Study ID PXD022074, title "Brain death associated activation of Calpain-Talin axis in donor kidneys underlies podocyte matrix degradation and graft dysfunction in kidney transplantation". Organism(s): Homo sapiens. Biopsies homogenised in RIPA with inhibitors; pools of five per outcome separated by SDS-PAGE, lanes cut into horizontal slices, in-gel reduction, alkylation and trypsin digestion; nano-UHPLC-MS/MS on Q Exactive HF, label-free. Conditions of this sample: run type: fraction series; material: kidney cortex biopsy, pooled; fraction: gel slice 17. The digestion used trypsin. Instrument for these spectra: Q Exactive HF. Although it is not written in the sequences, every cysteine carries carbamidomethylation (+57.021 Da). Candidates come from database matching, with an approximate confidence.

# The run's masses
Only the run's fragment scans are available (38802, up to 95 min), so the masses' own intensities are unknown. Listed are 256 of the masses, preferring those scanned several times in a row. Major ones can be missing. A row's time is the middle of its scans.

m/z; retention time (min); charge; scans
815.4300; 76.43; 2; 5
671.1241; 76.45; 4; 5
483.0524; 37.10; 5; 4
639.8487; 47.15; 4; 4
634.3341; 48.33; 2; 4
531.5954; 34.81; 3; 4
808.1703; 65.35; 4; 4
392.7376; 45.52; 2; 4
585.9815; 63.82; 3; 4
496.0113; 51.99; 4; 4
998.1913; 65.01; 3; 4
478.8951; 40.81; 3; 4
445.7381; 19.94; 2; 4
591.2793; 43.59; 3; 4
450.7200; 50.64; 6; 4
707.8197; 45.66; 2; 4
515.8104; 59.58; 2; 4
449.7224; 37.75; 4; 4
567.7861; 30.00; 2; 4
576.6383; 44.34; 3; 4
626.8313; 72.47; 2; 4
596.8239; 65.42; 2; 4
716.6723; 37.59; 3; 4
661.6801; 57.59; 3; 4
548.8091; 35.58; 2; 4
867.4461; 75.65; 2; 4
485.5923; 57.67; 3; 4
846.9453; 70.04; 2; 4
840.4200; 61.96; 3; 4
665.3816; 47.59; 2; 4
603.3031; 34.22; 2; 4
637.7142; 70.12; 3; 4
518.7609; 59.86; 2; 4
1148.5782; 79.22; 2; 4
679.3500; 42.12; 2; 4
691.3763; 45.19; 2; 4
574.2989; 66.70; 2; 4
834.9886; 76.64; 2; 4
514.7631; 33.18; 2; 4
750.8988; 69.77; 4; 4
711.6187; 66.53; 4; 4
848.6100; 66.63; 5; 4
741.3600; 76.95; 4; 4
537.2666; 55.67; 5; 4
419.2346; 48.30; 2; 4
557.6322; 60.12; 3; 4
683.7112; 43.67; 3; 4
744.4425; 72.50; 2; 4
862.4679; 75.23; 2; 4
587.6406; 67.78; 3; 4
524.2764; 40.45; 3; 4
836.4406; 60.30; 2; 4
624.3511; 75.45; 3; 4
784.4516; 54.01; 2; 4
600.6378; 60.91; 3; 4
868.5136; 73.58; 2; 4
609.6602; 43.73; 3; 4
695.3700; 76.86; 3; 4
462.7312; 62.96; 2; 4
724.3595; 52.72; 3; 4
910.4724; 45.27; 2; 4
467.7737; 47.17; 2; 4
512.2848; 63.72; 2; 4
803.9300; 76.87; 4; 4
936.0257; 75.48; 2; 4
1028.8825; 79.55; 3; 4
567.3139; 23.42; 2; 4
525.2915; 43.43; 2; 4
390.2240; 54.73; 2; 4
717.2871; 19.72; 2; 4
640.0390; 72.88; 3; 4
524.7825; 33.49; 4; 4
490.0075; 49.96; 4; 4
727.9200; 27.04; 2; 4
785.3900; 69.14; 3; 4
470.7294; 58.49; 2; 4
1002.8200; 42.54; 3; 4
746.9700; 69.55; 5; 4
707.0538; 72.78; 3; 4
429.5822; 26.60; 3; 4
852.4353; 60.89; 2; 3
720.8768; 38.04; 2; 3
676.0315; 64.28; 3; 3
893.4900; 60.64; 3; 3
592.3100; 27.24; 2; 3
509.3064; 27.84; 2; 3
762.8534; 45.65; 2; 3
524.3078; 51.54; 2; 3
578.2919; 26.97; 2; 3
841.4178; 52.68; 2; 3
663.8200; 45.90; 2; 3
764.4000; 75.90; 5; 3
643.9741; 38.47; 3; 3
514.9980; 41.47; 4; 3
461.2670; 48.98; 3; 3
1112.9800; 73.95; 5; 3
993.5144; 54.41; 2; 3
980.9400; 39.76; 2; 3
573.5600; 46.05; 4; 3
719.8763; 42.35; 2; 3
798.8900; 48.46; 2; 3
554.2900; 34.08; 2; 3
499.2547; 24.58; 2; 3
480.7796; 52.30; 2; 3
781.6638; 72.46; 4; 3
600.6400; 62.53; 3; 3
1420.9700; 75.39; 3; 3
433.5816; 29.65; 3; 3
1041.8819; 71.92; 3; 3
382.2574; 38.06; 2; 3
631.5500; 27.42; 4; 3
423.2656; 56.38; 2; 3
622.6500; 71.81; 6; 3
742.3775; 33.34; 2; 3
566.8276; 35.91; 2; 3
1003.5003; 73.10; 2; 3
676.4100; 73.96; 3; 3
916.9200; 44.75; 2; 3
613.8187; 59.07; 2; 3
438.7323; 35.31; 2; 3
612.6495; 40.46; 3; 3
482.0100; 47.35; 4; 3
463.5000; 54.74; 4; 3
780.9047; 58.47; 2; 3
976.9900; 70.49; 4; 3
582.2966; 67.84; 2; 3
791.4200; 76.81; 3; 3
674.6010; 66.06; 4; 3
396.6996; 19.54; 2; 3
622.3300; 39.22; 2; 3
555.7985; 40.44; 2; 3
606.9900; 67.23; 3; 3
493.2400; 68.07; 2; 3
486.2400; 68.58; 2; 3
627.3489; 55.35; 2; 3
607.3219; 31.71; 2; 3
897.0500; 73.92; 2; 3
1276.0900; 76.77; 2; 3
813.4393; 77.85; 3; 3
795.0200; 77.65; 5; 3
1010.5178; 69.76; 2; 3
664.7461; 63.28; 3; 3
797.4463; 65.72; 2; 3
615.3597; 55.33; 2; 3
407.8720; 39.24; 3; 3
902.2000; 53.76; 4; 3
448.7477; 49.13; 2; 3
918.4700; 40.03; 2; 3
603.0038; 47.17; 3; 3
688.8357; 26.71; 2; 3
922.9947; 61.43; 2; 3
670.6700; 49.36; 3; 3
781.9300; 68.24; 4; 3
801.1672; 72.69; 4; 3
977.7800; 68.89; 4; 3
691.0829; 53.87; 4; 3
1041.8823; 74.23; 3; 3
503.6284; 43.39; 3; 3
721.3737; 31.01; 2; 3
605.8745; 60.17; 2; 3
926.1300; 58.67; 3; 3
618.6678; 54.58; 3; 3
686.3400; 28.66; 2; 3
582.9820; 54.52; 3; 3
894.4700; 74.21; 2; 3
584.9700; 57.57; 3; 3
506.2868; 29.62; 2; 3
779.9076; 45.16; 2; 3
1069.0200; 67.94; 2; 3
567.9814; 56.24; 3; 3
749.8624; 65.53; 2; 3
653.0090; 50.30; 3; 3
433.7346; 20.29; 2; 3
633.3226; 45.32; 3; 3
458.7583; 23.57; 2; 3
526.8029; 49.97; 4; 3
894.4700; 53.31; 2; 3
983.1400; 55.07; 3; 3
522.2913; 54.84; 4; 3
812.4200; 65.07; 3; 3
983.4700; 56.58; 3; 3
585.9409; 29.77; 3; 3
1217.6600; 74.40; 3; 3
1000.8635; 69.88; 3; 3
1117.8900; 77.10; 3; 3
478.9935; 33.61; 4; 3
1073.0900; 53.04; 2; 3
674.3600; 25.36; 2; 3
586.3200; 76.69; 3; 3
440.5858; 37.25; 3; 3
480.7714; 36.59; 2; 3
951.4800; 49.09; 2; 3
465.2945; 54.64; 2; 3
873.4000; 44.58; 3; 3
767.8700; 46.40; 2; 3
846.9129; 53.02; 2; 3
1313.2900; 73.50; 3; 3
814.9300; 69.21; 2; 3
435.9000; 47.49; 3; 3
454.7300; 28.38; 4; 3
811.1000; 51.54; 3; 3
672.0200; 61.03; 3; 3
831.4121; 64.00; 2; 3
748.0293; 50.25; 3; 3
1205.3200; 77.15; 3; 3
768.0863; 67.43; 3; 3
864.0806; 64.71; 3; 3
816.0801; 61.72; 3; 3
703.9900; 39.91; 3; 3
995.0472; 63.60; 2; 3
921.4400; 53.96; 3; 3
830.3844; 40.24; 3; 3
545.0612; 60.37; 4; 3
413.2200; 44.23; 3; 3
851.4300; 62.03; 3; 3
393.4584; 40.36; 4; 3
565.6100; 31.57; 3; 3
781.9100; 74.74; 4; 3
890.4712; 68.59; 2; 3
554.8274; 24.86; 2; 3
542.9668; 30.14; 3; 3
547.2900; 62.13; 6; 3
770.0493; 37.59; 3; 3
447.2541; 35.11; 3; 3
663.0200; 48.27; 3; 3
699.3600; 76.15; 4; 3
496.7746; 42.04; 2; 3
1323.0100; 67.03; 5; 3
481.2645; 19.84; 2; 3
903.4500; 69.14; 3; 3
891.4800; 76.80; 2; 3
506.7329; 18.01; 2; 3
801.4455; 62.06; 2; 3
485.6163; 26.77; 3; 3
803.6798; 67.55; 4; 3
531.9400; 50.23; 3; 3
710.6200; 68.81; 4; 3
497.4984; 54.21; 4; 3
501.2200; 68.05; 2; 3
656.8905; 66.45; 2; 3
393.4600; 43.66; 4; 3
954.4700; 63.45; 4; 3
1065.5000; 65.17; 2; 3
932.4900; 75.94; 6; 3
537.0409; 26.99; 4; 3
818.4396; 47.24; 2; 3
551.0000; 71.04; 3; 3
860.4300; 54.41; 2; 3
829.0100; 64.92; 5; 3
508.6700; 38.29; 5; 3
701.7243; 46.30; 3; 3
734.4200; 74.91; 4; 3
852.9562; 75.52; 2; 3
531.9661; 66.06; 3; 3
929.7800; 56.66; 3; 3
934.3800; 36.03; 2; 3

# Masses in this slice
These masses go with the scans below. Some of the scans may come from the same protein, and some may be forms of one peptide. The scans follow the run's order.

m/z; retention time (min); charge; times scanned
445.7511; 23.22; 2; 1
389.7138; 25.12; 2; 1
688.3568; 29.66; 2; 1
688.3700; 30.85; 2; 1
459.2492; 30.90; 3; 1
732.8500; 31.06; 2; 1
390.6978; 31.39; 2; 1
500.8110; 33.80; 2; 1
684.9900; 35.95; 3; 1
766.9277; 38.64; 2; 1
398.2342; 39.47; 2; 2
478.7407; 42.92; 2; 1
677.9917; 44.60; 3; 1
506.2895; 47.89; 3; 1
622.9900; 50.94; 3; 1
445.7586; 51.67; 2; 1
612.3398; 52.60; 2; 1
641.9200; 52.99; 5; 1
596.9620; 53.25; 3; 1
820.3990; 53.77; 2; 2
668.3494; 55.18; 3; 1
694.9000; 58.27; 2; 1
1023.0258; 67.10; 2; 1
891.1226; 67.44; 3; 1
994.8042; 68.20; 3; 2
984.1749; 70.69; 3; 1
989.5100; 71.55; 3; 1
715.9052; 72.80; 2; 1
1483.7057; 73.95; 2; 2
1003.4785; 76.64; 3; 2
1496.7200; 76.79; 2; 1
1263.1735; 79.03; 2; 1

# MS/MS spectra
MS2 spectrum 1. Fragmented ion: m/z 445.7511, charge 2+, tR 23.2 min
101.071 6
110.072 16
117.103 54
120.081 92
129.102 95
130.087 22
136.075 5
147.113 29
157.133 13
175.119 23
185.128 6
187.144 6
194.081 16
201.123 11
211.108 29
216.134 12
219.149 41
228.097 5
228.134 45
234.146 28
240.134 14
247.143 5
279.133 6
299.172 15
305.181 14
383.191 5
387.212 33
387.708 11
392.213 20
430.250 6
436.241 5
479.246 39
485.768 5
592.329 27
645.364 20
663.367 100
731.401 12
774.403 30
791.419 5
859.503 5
Match: VQALSSASK 99%
Fragment assignments: imm Q (101.07), y1-H2O (129.10), y1-NH3 (130.09), y1 (147.11), int. AL-CO (157.13), int. AL (185.13), int. LS (201.12), b2-NH3 (211.11), y2-H2O (216.13), b2 (228.13), y2 (234.15), b3 (299.17), y3 (305.18), y8-H2O++ (387.21), y8-NH3++ (387.71), y4 (392.21), y5 (479.25), y6 (592.33), y7-H2O (645.36), y7 (663.37), y8-NH3 (774.40), y8 (791.42)

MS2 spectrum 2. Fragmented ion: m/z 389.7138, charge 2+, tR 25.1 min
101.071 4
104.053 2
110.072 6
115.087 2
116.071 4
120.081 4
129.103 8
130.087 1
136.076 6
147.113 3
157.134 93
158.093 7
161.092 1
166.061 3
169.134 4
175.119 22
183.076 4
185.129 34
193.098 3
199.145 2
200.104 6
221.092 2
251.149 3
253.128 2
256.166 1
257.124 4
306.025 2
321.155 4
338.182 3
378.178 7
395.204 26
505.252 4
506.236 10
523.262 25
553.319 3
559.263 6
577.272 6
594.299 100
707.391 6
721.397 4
Match: ALAQGYR 99%
Fragment assignments: imm Q (101.07), imm Y (136.08), a2 (157.13), y1-NH3 (158.09), y1 (175.12), b2 (185.13), int. GY-CO (193.10), int. AQ (200.10), int. GY (221.09), b3 (256.17), int. AQG (257.12), y2-NH3 (321.16), y2 (338.18), y3-NH3 (378.18), y3 (395.20), y4-H2O (505.25), y4-NH3 (506.24), y4 (523.26), y5-NH3 (577.27), y5 (594.30)

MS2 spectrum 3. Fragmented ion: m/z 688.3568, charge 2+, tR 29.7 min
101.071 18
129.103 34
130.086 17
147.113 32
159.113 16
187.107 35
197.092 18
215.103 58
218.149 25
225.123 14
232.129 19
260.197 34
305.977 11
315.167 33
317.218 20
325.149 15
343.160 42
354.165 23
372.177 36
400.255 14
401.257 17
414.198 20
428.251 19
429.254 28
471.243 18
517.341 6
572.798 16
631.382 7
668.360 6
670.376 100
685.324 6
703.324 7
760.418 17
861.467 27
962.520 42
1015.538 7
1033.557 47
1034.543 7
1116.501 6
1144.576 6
Match: (fo)-SVQATTENKELK 85%
Fragment assignments: imm Q (101.07), y1-H2O (129.10), y1-NH3 (130.09), y1 (147.11), a2 (187.11), b2-H2O (197.09), b2 (215.10), y2 (260.20), a3 (315.17), b3-H2O (325.15), b3 (343.16), b4 (414.20), y4 (517.34), y10-NH3++ (572.80), y5 (631.38), y6 (760.42), y7 (861.47), y8 (962.52), y9-H2O (1015.54), y9 (1033.56), b10 (1116.50), y10-NH3 (1144.58)

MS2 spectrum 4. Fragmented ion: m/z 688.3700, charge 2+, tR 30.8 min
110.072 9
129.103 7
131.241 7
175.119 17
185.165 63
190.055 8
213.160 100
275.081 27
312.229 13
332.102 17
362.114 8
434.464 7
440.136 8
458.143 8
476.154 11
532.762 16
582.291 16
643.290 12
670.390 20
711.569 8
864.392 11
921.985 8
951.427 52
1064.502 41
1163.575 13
Match: VIVLSSSHSYQR 90%
Fragment assignments: imm H (110.07), y1 (175.12), a2 (185.17), b2 (213.16), b3 (312.23), y9++ (532.76), y10++ (582.29), y7 (864.39), y8 (951.43), y9 (1064.50), y10 (1163.58)

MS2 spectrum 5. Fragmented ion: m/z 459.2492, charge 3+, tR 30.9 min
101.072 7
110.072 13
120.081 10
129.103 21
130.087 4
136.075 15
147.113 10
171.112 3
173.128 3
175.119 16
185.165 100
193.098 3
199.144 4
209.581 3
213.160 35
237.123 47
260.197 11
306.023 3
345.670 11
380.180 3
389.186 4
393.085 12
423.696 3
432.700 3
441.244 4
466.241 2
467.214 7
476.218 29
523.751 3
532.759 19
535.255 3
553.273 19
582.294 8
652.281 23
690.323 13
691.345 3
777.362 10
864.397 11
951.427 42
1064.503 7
The same neutral mass as scan 4, in a different charge state and at about the same time. The peaks in common include scan 4's b2, y1, y7, y8, y9, y9++ and y10++.
Match: VIVLSSSHSYQR 99%
Fragment assignments: imm Q (101.07), imm H (110.07), imm Y (136.08), y1 (175.12), a2 (185.17), b2 (213.16), y5++ (345.67), y6-H2O++ (380.18), y6++ (389.19), y7-H2O++ (423.70), y7++ (432.70), y3 (466.24), y8-H2O++ (467.21), y8++ (476.22), y9-H2O++ (523.75), y9++ (532.76), y4 (553.27), y10++ (582.29), y6 (777.36), y7 (864.40), y8 (951.43), y9 (1064.50)

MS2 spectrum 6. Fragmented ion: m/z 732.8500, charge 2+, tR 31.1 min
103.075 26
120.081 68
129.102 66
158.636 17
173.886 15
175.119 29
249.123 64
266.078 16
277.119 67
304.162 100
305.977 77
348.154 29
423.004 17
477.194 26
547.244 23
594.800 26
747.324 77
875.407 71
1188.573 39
Match: FEAELKAEQDER 99%
Fragment assignments: imm F (120.08), y1 (175.12), a2 (249.12), b2 (277.12), y2 (304.16), b3 (348.15), b4 (477.19), y4 (547.24), y10++ (594.80), y6 (747.32), y7 (875.41), y10 (1188.57)

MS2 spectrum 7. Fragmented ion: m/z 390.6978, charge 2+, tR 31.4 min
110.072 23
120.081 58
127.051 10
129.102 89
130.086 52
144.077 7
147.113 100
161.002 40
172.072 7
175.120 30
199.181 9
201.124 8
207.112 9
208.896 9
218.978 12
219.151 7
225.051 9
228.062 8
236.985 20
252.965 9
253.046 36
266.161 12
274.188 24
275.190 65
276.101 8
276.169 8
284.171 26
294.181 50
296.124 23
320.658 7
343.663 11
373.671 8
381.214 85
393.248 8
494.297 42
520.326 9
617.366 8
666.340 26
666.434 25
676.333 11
Match: NGDLSFK 99%
Fragment assignments: imm F (120.08), y1-H2O (129.10), y1-NH3 (130.09), a2 (144.08), y1 (147.11), b2 (172.07), int. LS (201.12), y2-H2O (276.17), y2 (294.18), y3 (381.21), y4 (494.30), y6 (666.34)

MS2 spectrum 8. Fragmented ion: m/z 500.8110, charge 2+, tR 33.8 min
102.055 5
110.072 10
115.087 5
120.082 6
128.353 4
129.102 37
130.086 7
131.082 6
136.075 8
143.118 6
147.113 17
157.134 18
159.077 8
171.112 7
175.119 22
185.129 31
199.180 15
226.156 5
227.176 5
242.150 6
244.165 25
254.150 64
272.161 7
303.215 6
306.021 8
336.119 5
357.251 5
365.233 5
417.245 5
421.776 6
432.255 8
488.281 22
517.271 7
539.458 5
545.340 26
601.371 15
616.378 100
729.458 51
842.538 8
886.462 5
Match: GTLLALERK 99%
Fragment assignments: imm E (102.06), y1-H2O (129.10), y1-NH3 (130.09), a2 (131.08), y1 (147.11), int. LA-CO (157.13), b2 (159.08), int. LA (185.13), int. LL-CO (199.18), int. LL (227.18), a3 (244.17), b3-H2O (254.15), b3 (272.16), y2 (303.22), y6++ (365.23), y7++ (421.78), y3 (432.26), y4 (545.34), y5 (616.38), y6 (729.46), y7 (842.54)

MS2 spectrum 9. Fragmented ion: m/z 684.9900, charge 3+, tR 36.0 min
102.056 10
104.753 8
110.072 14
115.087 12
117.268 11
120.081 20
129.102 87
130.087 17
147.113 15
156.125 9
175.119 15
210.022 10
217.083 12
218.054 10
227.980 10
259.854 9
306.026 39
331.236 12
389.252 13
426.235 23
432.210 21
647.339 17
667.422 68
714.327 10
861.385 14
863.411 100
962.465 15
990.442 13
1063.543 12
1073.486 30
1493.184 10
Match: AAETHFGFETVSEEEKGGK 90%
Fragment assignments: imm E (102.06), imm H (110.07), a2 (115.09), imm F (120.08), y1-H2O (129.10), y1-NH3 (130.09), y1 (147.11), int. SE (217.08), y4 (389.25), y8++ (432.21), y6 (647.34), b7 (714.33), b8 (861.39), y8 (863.41), y9 (962.47), b9 (990.44), y10 (1063.54), b10-H2O (1073.49)

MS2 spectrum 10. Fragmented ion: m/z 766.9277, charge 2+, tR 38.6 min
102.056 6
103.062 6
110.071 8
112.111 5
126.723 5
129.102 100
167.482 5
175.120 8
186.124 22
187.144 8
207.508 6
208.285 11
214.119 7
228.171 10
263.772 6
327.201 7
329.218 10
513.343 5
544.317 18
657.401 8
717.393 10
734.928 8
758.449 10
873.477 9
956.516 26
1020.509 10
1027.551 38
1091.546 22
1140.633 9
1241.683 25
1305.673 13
Match: VKTLAM(ox)DTILANAR 99%
Fragment assignments: y1 (175.12), b2 (228.17), b3 (329.22), b5 (513.34), y5 (544.32), y6 (657.40), y13++ (717.39), precursor-CH4SO++ (734.93), y7 (758.45), y8 (873.48), y9-CH4SO (956.52), y9 (1020.51), y10-CH4SO (1027.55), y10 (1091.55), y11-CH4SO (1140.63), y12-CH4SO (1241.68), y12 (1305.67)

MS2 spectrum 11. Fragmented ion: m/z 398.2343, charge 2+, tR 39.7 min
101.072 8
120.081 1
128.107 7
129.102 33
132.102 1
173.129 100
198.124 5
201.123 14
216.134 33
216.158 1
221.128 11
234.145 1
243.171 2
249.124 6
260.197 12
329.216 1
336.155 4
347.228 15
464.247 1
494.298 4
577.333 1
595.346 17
Match: TVTFSKL 99%
Fragment assignments: imm F (120.08), y1 (132.10), a2 (173.13), int. SK-H2O (198.12), b2 (201.12), int. SK (216.13), int. TF-CO (221.13), y2-NH3 (243.17), int. TF (249.12), y2 (260.20), y3-H2O (329.22), int. TFS (336.16), y3 (347.23), int. TFSK (464.25), y4 (494.30), y5-H2O (577.33), y5 (595.35)

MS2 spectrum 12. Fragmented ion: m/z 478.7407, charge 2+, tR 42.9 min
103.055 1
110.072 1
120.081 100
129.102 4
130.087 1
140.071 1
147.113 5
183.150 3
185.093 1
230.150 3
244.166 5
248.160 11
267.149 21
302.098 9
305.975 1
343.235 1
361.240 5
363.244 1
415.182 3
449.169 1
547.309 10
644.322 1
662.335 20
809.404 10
Match: FFDGELTK 99%
Fragment assignments: imm F (120.08), y1-H2O (129.10), y1-NH3 (130.09), y1 (147.11), y2-H2O (230.15), y2 (248.16), a2 (267.15), int. DGE (302.10), y3-H2O (343.24), y3 (361.24), int. DGEL (415.18), int. FDGE (449.17), y5 (547.31), y6-H2O (644.32), y6 (662.34), y7 (809.40)

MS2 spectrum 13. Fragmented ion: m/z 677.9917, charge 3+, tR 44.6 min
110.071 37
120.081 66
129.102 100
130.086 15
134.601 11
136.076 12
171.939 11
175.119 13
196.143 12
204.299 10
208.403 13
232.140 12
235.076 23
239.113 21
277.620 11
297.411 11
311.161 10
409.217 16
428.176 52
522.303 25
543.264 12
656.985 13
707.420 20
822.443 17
Match: SM(ox)IKEVDEDFDGKLSFR 90%
Fragment assignments: imm F (120.08), y1 (175.12), b2 (235.08), y3 (409.22), y4 (522.30), y6 (707.42), y7 (822.44)

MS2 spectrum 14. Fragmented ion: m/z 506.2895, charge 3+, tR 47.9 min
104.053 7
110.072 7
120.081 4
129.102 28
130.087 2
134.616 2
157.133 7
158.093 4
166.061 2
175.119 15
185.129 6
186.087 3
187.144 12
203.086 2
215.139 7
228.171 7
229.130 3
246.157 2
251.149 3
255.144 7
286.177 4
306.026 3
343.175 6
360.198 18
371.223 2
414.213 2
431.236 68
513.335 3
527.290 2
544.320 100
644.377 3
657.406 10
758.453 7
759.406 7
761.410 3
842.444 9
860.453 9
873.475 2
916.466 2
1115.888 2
Relative to scan 10, the neutral mass is about 15.99 Da lighter. Shared peaks include that scan's b2, b5, y1, y5, y6, y7 and y8.
Match: VKTLAMDTILANAR 95%
Fragment assignments: imm M (104.05), int. LA-CO (157.13), y1-NH3 (158.09), y1 (175.12), int. LA (185.13), int. AN (186.09), int. TL-CO (187.14), int. AM (203.09), int. TL (215.14), b2 (228.17), y2-NH3 (229.13), y2 (246.16), int. TLA (286.18), y3-NH3 (343.18), y3 (360.20), y4-NH3 (414.21), y4 (431.24), b5 (513.34), y5-NH3 (527.29), y5 (544.32), b6 (644.38), y6 (657.41), y7 (758.45), b7 (759.41), b8-H2O (842.44), b8 (860.45), y8 (873.48)

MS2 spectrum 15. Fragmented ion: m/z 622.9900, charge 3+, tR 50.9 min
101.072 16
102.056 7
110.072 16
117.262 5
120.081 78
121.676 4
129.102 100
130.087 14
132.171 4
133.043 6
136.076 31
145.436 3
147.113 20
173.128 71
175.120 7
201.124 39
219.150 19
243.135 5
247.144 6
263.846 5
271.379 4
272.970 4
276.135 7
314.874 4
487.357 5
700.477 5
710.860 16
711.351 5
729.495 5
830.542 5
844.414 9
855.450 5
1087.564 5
Match: TVFVCDEDATLELKVK 90%
Fragment assignments: imm E (102.06), imm F (120.08), y1-H2O (129.10), y1-NH3 (130.09), imm C(cam) (133.04), y1 (147.11), a2 (173.13), b2 (201.12), int. VF-CO (219.15), int. LE (243.14), int. VF (247.14), y4 (487.36), y12++ (710.86), y6 (729.50), y7 (830.54)

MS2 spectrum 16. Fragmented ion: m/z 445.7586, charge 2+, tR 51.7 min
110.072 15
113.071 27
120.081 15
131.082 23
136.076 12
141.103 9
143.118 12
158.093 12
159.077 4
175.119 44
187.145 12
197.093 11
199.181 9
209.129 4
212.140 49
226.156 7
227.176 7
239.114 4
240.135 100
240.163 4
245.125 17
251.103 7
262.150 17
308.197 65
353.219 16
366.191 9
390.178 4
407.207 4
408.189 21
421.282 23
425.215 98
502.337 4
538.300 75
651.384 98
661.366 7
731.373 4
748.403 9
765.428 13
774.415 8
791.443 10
Match: (+26)-VNLLYSR 90%
Fragment assignments: imm Y (136.08), y1-NH3 (158.09), y1 (175.12), int. LL-CO (199.18), a2 (212.14), int. LL (227.18), b2 (240.14), y2-NH3 (245.13), int. YS (251.10), y2 (262.15), b3 (353.22), y3-H2O (407.21), y3-NH3 (408.19), y3 (425.22), y4 (538.30), y5 (651.38), y6-NH3 (748.40), y6 (765.43)

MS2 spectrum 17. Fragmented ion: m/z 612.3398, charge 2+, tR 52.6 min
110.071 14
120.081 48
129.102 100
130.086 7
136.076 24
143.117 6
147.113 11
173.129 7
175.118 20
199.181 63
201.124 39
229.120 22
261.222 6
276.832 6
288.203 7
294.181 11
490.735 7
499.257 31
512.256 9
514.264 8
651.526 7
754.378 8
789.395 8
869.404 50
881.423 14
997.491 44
Match: LIKDLESMFK 99%
Fragment assignments: imm F (120.08), y1-H2O (129.10), y1-NH3 (130.09), y1 (147.11), a2 (199.18), int. DL-CO (201.12), int. DL (229.12), y2 (294.18), y8-NH3++ (490.74), y8++ (499.26), y4 (512.26), y6 (754.38), y7 (869.40), y8 (997.49)

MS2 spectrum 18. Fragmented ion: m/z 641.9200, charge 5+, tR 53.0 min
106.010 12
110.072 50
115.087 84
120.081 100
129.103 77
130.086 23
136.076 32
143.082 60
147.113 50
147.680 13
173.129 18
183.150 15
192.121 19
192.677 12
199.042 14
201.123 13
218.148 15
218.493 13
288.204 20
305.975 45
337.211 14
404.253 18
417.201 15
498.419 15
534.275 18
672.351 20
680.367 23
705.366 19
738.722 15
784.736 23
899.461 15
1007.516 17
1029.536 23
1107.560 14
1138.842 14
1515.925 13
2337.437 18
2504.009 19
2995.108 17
Match: AAETHFGFETVSEEEKGGKVYQVFESVAK at M+2 90%
Fragment assignments: imm H (110.07), a2 (115.09), imm F (120.08), y1-H2O (129.10), y1-NH3 (130.09), imm Y (136.08), b2 (143.08), y1 (147.11), y2-NH3 (201.12), y2 (218.15), y4 (404.25), int. ETVS (417.20), y6 (680.37), y20+++ (738.72), y16++ (899.46), y18++ (1007.52), y20++ (1107.56)

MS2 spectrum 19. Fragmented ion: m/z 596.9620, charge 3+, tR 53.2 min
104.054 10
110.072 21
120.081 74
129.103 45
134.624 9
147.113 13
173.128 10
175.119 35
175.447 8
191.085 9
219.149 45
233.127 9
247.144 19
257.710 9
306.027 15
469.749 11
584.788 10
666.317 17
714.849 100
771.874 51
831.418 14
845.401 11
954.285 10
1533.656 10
Match: VFNPYTEFPEFSRR 99%
Fragment assignments: imm F (120.08), y1 (175.12), a2 (219.15), b2 (247.14), y7++ (469.75), y9++ (584.79), y10++ (666.32), y11++ (714.85), y12++ (771.87), y13++ (845.40)

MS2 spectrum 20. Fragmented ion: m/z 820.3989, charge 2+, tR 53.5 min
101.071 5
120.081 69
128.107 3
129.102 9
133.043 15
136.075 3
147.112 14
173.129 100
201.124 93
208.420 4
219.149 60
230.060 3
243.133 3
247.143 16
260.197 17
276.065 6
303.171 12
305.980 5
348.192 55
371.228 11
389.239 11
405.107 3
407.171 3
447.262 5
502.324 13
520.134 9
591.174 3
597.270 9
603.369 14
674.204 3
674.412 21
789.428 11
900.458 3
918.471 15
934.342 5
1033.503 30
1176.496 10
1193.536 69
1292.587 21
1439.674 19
Relative to scan 15, this peptide measures about 227.16 Da lighter. Recurring here: that scan's b2 and y1. Shifted by that mass, divided by the ion's charge: scan 15's y4 to 260.20 (y2 here), y6 to 502.32 (y4 here), y7 to 603.37 (y5 here), y12++ to 597.27 (y10++ here).
Match: TVFVCDEDATLELK 99%
Fragment assignments: imm F (120.08), y1-H2O (129.10), imm C(cam) (133.04), y1 (147.11), a2 (173.13), b2 (201.12), int. VF-CO (219.15), int. LE (243.13), int. VF (247.14), y2 (260.20), int. CD (276.07), b3 (348.19), y3-H2O (371.23), y3 (389.24), int. CDE (405.11), int. FVC (407.17), b4 (447.26), y4 (502.32), int. CDED (520.13), y10++ (597.27), y5 (603.37), y6 (674.41), y7 (789.43), y8-H2O (900.46), y8 (918.47), y9 (1033.50), y10-NH3 (1176.50), y10 (1193.54), y11 (1292.59), y12 (1439.67)

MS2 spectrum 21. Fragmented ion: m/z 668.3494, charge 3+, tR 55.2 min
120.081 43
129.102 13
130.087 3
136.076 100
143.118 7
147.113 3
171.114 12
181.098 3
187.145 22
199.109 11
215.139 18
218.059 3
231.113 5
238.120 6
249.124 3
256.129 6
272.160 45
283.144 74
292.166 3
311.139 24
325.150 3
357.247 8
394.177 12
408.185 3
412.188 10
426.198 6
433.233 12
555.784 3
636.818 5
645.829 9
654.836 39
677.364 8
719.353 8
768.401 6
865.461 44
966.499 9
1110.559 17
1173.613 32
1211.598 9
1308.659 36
Match: YFTLGLPTGSTPLGCYKK 99%
Fragment assignments: imm F (120.08), y1-H2O (129.10), y1-NH3 (130.09), imm Y (136.08), int. LG-CO (143.12), y1 (147.11), int. LG (171.11), int. PT-H2O (181.10), int. TL-CO (187.15), int. PT (199.11), int. TL (215.14), int. GC (218.06), int. FT-H2O (231.11), int. PTG-H2O (238.12), int. FT (249.12), int. PTG (256.13), int. TLG (272.16), a2 (283.14), int. YK (292.17), b2 (311.14), b3-H2O (394.18), b3 (412.19), y7++ (433.23), y10++ (555.78), y12-H2O++ (645.83), y12++ (654.84), b6-H2O (677.36), int. PLGCYK (719.35), y6 (768.40), y7 (865.46), y8 (966.50), y10 (1110.56), y11 (1211.60), y12 (1308.66)

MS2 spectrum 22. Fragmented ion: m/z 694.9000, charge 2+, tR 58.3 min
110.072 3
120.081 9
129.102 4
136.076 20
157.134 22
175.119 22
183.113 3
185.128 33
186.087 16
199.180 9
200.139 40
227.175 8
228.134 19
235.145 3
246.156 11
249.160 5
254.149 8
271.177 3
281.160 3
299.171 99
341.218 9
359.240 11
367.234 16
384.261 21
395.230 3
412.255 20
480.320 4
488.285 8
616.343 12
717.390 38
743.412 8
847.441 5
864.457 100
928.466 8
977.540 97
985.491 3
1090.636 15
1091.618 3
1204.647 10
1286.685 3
Match: LANILFTQELAR 99%
Fragment assignments: imm F (120.08), a2 (157.13), y1 (175.12), b2 (185.13), int. AN (186.09), int. IL-CO (199.18), int. NI-CO (200.14), int. IL (227.18), int. NI (228.13), y2 (246.16), a3 (271.18), b3-H2O (281.16), b3 (299.17), int. NIL (341.22), y3 (359.24), a4 (384.26), b4-NH3 (395.23), b4 (412.26), y4 (488.29), y5 (616.34), y6 (717.39), y7 (864.46), y8 (977.54)

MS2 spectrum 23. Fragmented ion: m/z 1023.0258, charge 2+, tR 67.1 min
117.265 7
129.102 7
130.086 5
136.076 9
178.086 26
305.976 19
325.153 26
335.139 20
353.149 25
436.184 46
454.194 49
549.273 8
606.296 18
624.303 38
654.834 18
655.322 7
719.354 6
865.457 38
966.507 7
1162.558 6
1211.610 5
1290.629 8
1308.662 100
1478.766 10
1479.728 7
Against scan 21, the neutral mass is about 42.01 Da heavier. The peaks in common include scan 21's y7, y8, y11, y12 and y12++. Shifted by that mass: that scan's b2 to 353.15, b3 to 454.19.
Match: (ac)-YFTLGLPTGSTPLGCYKK 90%
Fragment assignments: y1-H2O (129.10), y1-NH3 (130.09), imm Y (136.08), a1 (178.09), a2 (325.15), b2-H2O (335.14), b2 (353.15), b3-H2O (436.18), b3 (454.19), b4-H2O (549.27), b5-H2O (606.30), b5 (624.30), y12++ (654.83), y5 (655.32), int. PLGCYK (719.35), y7 (865.46), y8 (966.51), y11 (1211.61), y12 (1308.66), y14 (1478.77)

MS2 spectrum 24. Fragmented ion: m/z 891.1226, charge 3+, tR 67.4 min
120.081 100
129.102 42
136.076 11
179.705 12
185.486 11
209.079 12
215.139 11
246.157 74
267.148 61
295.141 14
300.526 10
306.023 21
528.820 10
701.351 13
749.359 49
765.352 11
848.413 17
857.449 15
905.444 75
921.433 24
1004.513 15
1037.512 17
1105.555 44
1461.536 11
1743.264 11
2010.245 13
Match: FFDGELTKVPTM(ox)ALTVGVGTVMDAR 90%
Fragment assignments: imm F (120.08), int. LT (215.14), y2 (246.16), a2 (267.15), b2 (295.14), y7 (749.36), y8 (848.41), y9 (905.44), b8-NH3 (921.43), y10 (1004.51), b9 (1037.51), y11 (1105.56)

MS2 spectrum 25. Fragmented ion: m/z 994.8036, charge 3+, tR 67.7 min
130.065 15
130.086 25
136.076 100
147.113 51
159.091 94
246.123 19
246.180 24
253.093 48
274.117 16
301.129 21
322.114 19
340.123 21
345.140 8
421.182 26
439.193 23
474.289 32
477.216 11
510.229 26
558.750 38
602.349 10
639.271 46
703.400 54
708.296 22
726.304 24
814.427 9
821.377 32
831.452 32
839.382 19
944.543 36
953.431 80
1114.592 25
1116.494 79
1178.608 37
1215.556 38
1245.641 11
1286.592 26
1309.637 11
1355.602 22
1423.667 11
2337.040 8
Match: DHSVAESLNYVASWNMSM(ox)LQTQDLVK 98%
Fragment assignments: y1-NH3 (130.09), imm Y (136.08), y1 (147.11), imm W (159.09), int. SW-CO (246.12), y2 (246.18), b2 (253.09), int. SW (274.12), int. WN (301.13), b3-H2O (322.11), b3 (340.12), int. TQD (345.14), b4-H2O (421.18), b4 (439.19), y4 (474.29), b9++ (477.22), b5 (510.23), b10++ (558.75), y5 (602.35), b6 (639.27), y6 (703.40), b7-H2O (708.30), b7 (726.30), y7-NH3 (814.43), b8-H2O (821.38), y7 (831.45), b8 (839.38), y8 (944.54), b9 (953.43), b10 (1116.49), y10 (1178.61), b11 (1215.56), y11-CH4SO (1245.64), b12 (1286.59), y11 (1309.64), b13-H2O (1355.60), y12 (1423.67)

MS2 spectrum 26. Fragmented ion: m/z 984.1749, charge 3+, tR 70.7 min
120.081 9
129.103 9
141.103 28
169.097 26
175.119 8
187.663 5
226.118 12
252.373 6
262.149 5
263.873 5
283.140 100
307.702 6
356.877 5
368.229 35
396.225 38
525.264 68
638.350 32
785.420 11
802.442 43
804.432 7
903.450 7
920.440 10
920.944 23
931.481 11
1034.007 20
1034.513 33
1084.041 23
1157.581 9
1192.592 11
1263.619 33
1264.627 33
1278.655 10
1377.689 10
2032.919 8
Match: (+26)-AAGGIELFVGGIGPDGHIAFNEPGSSLVSR 90%
Fragment assignments: imm F (120.08), a2 (141.10), b2 (169.10), y1 (175.12), b3 (226.12), y2 (262.15), b4 (283.14), a5 (368.23), b5 (396.23), b6 (525.26), b7 (638.35), b8 (785.42), y8 (802.44), y18++ (920.44), y9 (931.48), y21++ (1034.01), y21++ isotope (1034.51), y11 (1192.59), y12 (1263.62), y12 isotope (1264.63)

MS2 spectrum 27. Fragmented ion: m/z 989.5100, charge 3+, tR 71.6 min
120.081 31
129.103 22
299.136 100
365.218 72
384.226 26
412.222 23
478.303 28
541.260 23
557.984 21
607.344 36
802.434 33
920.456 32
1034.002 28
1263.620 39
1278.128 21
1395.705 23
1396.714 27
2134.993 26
Match: (ac)-AAGGIELFVGGIGPDGHIAFNEPGSSLVSR 40%
Fragment assignments: imm F (120.08), b4 (299.14), b5 (412.22), b6 (541.26), y8 (802.43), y18++ (920.46), y21++ (1034.00), y12 (1263.62), y25++ (1278.13), b15 (1396.71)

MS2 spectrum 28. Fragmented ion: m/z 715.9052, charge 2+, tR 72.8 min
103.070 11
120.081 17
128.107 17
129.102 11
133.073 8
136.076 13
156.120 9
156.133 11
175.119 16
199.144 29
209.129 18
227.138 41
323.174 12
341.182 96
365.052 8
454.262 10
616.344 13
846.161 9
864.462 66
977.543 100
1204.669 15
Against scan 22, the neutral mass is about 42.01 Da heavier. The peaks in common include scan 22's y1, y5, y7 and y8. Shifted by that mass: scan 22's b2 to 227.14, b3 to 341.18, b4 to 454.26.
Match: (ac)-LANILFTQELAR 75%
Fragment assignments: imm F (120.08), a1 (128.11), y1 (175.12), a2 (199.14), b2-H2O (209.13), b2 (227.14), b3-H2O (323.17), b3 (341.18), b4 (454.26), y5 (616.34), y7 (864.46), y8 (977.54), y10 (1204.67)

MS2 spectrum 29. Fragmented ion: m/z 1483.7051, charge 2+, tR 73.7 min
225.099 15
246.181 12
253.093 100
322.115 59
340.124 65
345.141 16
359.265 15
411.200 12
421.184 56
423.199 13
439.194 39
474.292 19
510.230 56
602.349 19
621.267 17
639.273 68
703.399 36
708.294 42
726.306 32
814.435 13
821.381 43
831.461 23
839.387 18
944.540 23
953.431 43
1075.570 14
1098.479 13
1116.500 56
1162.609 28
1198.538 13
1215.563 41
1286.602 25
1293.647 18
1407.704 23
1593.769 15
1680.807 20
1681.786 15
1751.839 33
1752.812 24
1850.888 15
Compared with scan 25, this peptide measures about 15.99 Da lighter. Recurring here: that scan's b11, b12, y2, y4, y5, y6, y7 and y8. Moved by the same mass: that scan's y10 to 1162.61, y11 to 1293.65, y12 to 1407.70.
Match: DHSVAESLNYVASWNMSMLQTQDLVK 99%
Fragment assignments: a2 (225.10), y2 (246.18), b2 (253.09), b3-H2O (322.12), b3 (340.12), int. TQD (345.14), y3 (359.27), a4 (411.20), b4-H2O (421.18), b4 (439.19), y4 (474.29), b5 (510.23), y5 (602.35), b6-H2O (621.27), b6 (639.27), y6 (703.40), b7-H2O (708.29), b7 (726.31), y7-NH3 (814.44), b8-H2O (821.38), y7 (831.46), b8 (839.39), y8 (944.54), b9 (953.43), y9 (1075.57), b10-H2O (1098.48), b10 (1116.50), y10 (1162.61), b11-NH3 (1198.54), b11 (1215.56), b12 (1286.60), y11 (1293.65), y12 (1407.70), y13 (1593.77), y14 (1680.81), y15 (1751.84)

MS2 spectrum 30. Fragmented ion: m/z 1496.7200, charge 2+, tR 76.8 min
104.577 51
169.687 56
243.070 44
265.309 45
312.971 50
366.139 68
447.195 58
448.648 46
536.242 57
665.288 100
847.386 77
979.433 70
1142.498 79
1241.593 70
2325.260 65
Match: (+26)-DHSVAESLNYVASWNMSMLQTQDLVK 40%
Fragment assignments: b3 (366.14), b4-H2O (447.20), b5 (536.24), b6 (665.29), b8-H2O (847.39), b9 (979.43), b10 (1142.50), b11 (1241.59)

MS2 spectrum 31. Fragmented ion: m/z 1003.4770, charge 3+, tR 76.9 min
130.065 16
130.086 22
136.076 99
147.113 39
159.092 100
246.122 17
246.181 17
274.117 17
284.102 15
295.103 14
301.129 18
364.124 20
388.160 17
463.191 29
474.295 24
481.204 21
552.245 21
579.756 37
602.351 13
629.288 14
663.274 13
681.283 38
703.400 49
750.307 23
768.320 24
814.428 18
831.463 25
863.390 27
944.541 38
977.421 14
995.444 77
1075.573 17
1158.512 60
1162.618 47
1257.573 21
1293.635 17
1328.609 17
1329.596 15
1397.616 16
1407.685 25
Relative to scan 29, this peptide measures about 42.01 Da heavier. The peaks in common include scan 29's y5, y6, y7, y8, y9, y10, y11 and y12. Shifted by that mass: that scan's b2 to 295.10, b4 to 481.20, b5 to 552.25, b6 to 681.28, b7 to 768.32.
Match: (ac)-DHSVAESLNYVASWNMSMLQTQDLVK 85%
Fragment assignments: y1-NH3 (130.09), imm Y (136.08), y1 (147.11), imm W (159.09), int. SW-CO (246.12), y2 (246.18), int. SW (274.12), b2 (295.10), int. WN (301.13), b3-H2O (364.12), int. SWN (388.16), b4-H2O (463.19), y4 (474.30), b4 (481.20), b5 (552.25), b10++ (579.76), y5 (602.35), b11++ (629.29), b6-H2O (663.27), b6 (681.28), y6 (703.40), b7-H2O (750.31), b7 (768.32), y7-NH3 (814.43), y7 (831.46), b8-H2O (863.39), y8 (944.54), b9-H2O (977.42), b9 (995.44), y9 (1075.57), b10 (1158.51), y10 (1162.62), b11 (1257.57), y11 (1293.64), b12 (1328.61), b13-H2O (1397.62), y12 (1407.69)

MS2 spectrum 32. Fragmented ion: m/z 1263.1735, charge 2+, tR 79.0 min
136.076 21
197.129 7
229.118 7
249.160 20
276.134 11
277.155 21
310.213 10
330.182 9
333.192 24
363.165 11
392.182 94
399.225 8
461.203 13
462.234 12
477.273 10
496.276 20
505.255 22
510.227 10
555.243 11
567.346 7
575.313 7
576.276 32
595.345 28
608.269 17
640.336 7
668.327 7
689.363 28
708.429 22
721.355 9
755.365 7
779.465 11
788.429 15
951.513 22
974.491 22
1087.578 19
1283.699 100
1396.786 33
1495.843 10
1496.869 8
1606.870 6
Match: LYDLYSFQVIPVLGEVIAGDWK 98%
Fragment assignments: imm Y (136.08), int. PV (197.13), int. DL (229.12), a2 (249.16), int. FQ (276.13), b2 (277.16), int. VIP (310.21), y2 (333.19), int. SFQ (363.17), b3 (392.18), int. VLGE (399.23), int. SFQV (462.23), int. PVLGE (496.28), int. YDLY (555.24), y5 (576.28), int. PVLGEV (595.35), a5 (640.34), b5 (668.33), y6 (689.36), b6 (755.37), y7 (788.43), y9 (974.49), y10 (1087.58), y12 (1283.70), y13 (1396.79), y14 (1495.84), y15-NH3 (1606.87)

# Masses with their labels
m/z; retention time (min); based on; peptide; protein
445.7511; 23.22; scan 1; VQALSSASK; EFHD1
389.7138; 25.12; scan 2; ALAQGYR; COQ5
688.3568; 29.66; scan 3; (fo)-SVQATTENKELK; ECH1
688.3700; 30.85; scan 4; VIVLSSSHSYQR; PSMG2
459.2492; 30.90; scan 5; VIVLSSSHSYQR; PSMG2
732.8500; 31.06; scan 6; FEAELKAEQDER; EFHD1
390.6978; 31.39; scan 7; NGDLSFK; GNPDA1 (or a close relative)
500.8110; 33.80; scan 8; GTLLALERK; THBS1
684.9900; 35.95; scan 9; AAETHFGFETVSEEEKGGK; COQ5
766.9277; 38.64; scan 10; VKTLAM(ox)DTILANAR; GNPDA1
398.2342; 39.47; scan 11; TVTFSKL; ECH1
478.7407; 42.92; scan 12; FFDGELTK; GNPDA1
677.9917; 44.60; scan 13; SM(ox)IKEVDEDFDGKLSFR; EFHD1
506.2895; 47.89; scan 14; VKTLAMDTILANAR; GNPDA1
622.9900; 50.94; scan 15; TVFVCDEDATLELKVK; GNPDA1
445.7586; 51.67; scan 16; (+26)-VNLLYSR; ECH1
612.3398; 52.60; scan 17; LIKDLESMFK; EFHD1
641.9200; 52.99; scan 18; AAETHFGFETVSEEEKGGKVYQVFESVAK at M+2; COQ5
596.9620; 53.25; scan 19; VFNPYTEFPEFSRR; EFHD1
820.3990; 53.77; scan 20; TVFVCDEDATLELK; GNPDA1
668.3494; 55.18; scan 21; YFTLGLPTGSTPLGCYKK; GNPDA1 (or a close relative)
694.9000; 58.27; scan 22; LANILFTQELAR; RDH11
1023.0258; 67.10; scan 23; (ac)-YFTLGLPTGSTPLGCYKK; GNPDA1 (or a close relative)
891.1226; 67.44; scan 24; FFDGELTKVPTM(ox)ALTVGVGTVMDAR; GNPDA1
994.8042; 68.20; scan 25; DHSVAESLNYVASWNMSM(ox)LQTQDLVK; ECH1
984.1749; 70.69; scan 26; (+26)-AAGGIELFVGGIGPDGHIAFNEPGSSLVSR; GNPDA1
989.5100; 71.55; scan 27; (ac)-AAGGIELFVGGIGPDGHIAFNEPGSSLVSR (only a guess); GNPDA1, if the peptide is right
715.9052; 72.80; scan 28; (ac)-LANILFTQELAR (uncertain); RDH11, if the peptide is right
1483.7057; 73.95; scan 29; DHSVAESLNYVASWNMSMLQTQDLVK; ECH1
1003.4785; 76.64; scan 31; (ac)-DHSVAESLNYVASWNMSMLQTQDLVK; ECH1
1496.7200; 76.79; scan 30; (+26)-DHSVAESLNYVASWNMSMLQTQDLVK (only a guess); ECH1, if the peptide is right
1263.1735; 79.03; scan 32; LYDLYSFQVIPVLGEVIAGDWK; COQ5

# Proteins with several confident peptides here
- Scans 1, 6, 13, 17 and 19: 5 peptides of EF-hand domain-containing protein D1 (EFHD1, Q9BUP0). These scans cover residues 77-100, 133-149 and 196-216 of its 239 residues.
- Scans 2, 9, 18 and 32: 4 peptides of 2-methoxy-6-polyprenyl-1,4-benzoquinol methylase, mitochondrial (COQ5, Q5HYK3). These scans cover residues 49-77, 184-190 and 258-279 of its 327 residues.
- Scans 3, 11, 16, 25, 29 and 31: 4 peptides of Delta(3,5)-Delta(2,4)-dienoyl-CoA isomerase, mitochondrial (ECH1, Q13011). These scans cover residues 277-328 of its 328 residues. Scan 30 may belong here too.
- Scans 7, 10, 12, 14, 15, 20, 21, 23, 24 and 26: 8 peptides of Glucosamine-6-phosphate deaminase 1 (GNPDA1, P46926). These scans cover residues 34-51, 58-64, 127-156, 159-197 and 235-250 of its 289 residues. 2 of the peptides could also come from a close relative. Scan 27 may belong here too.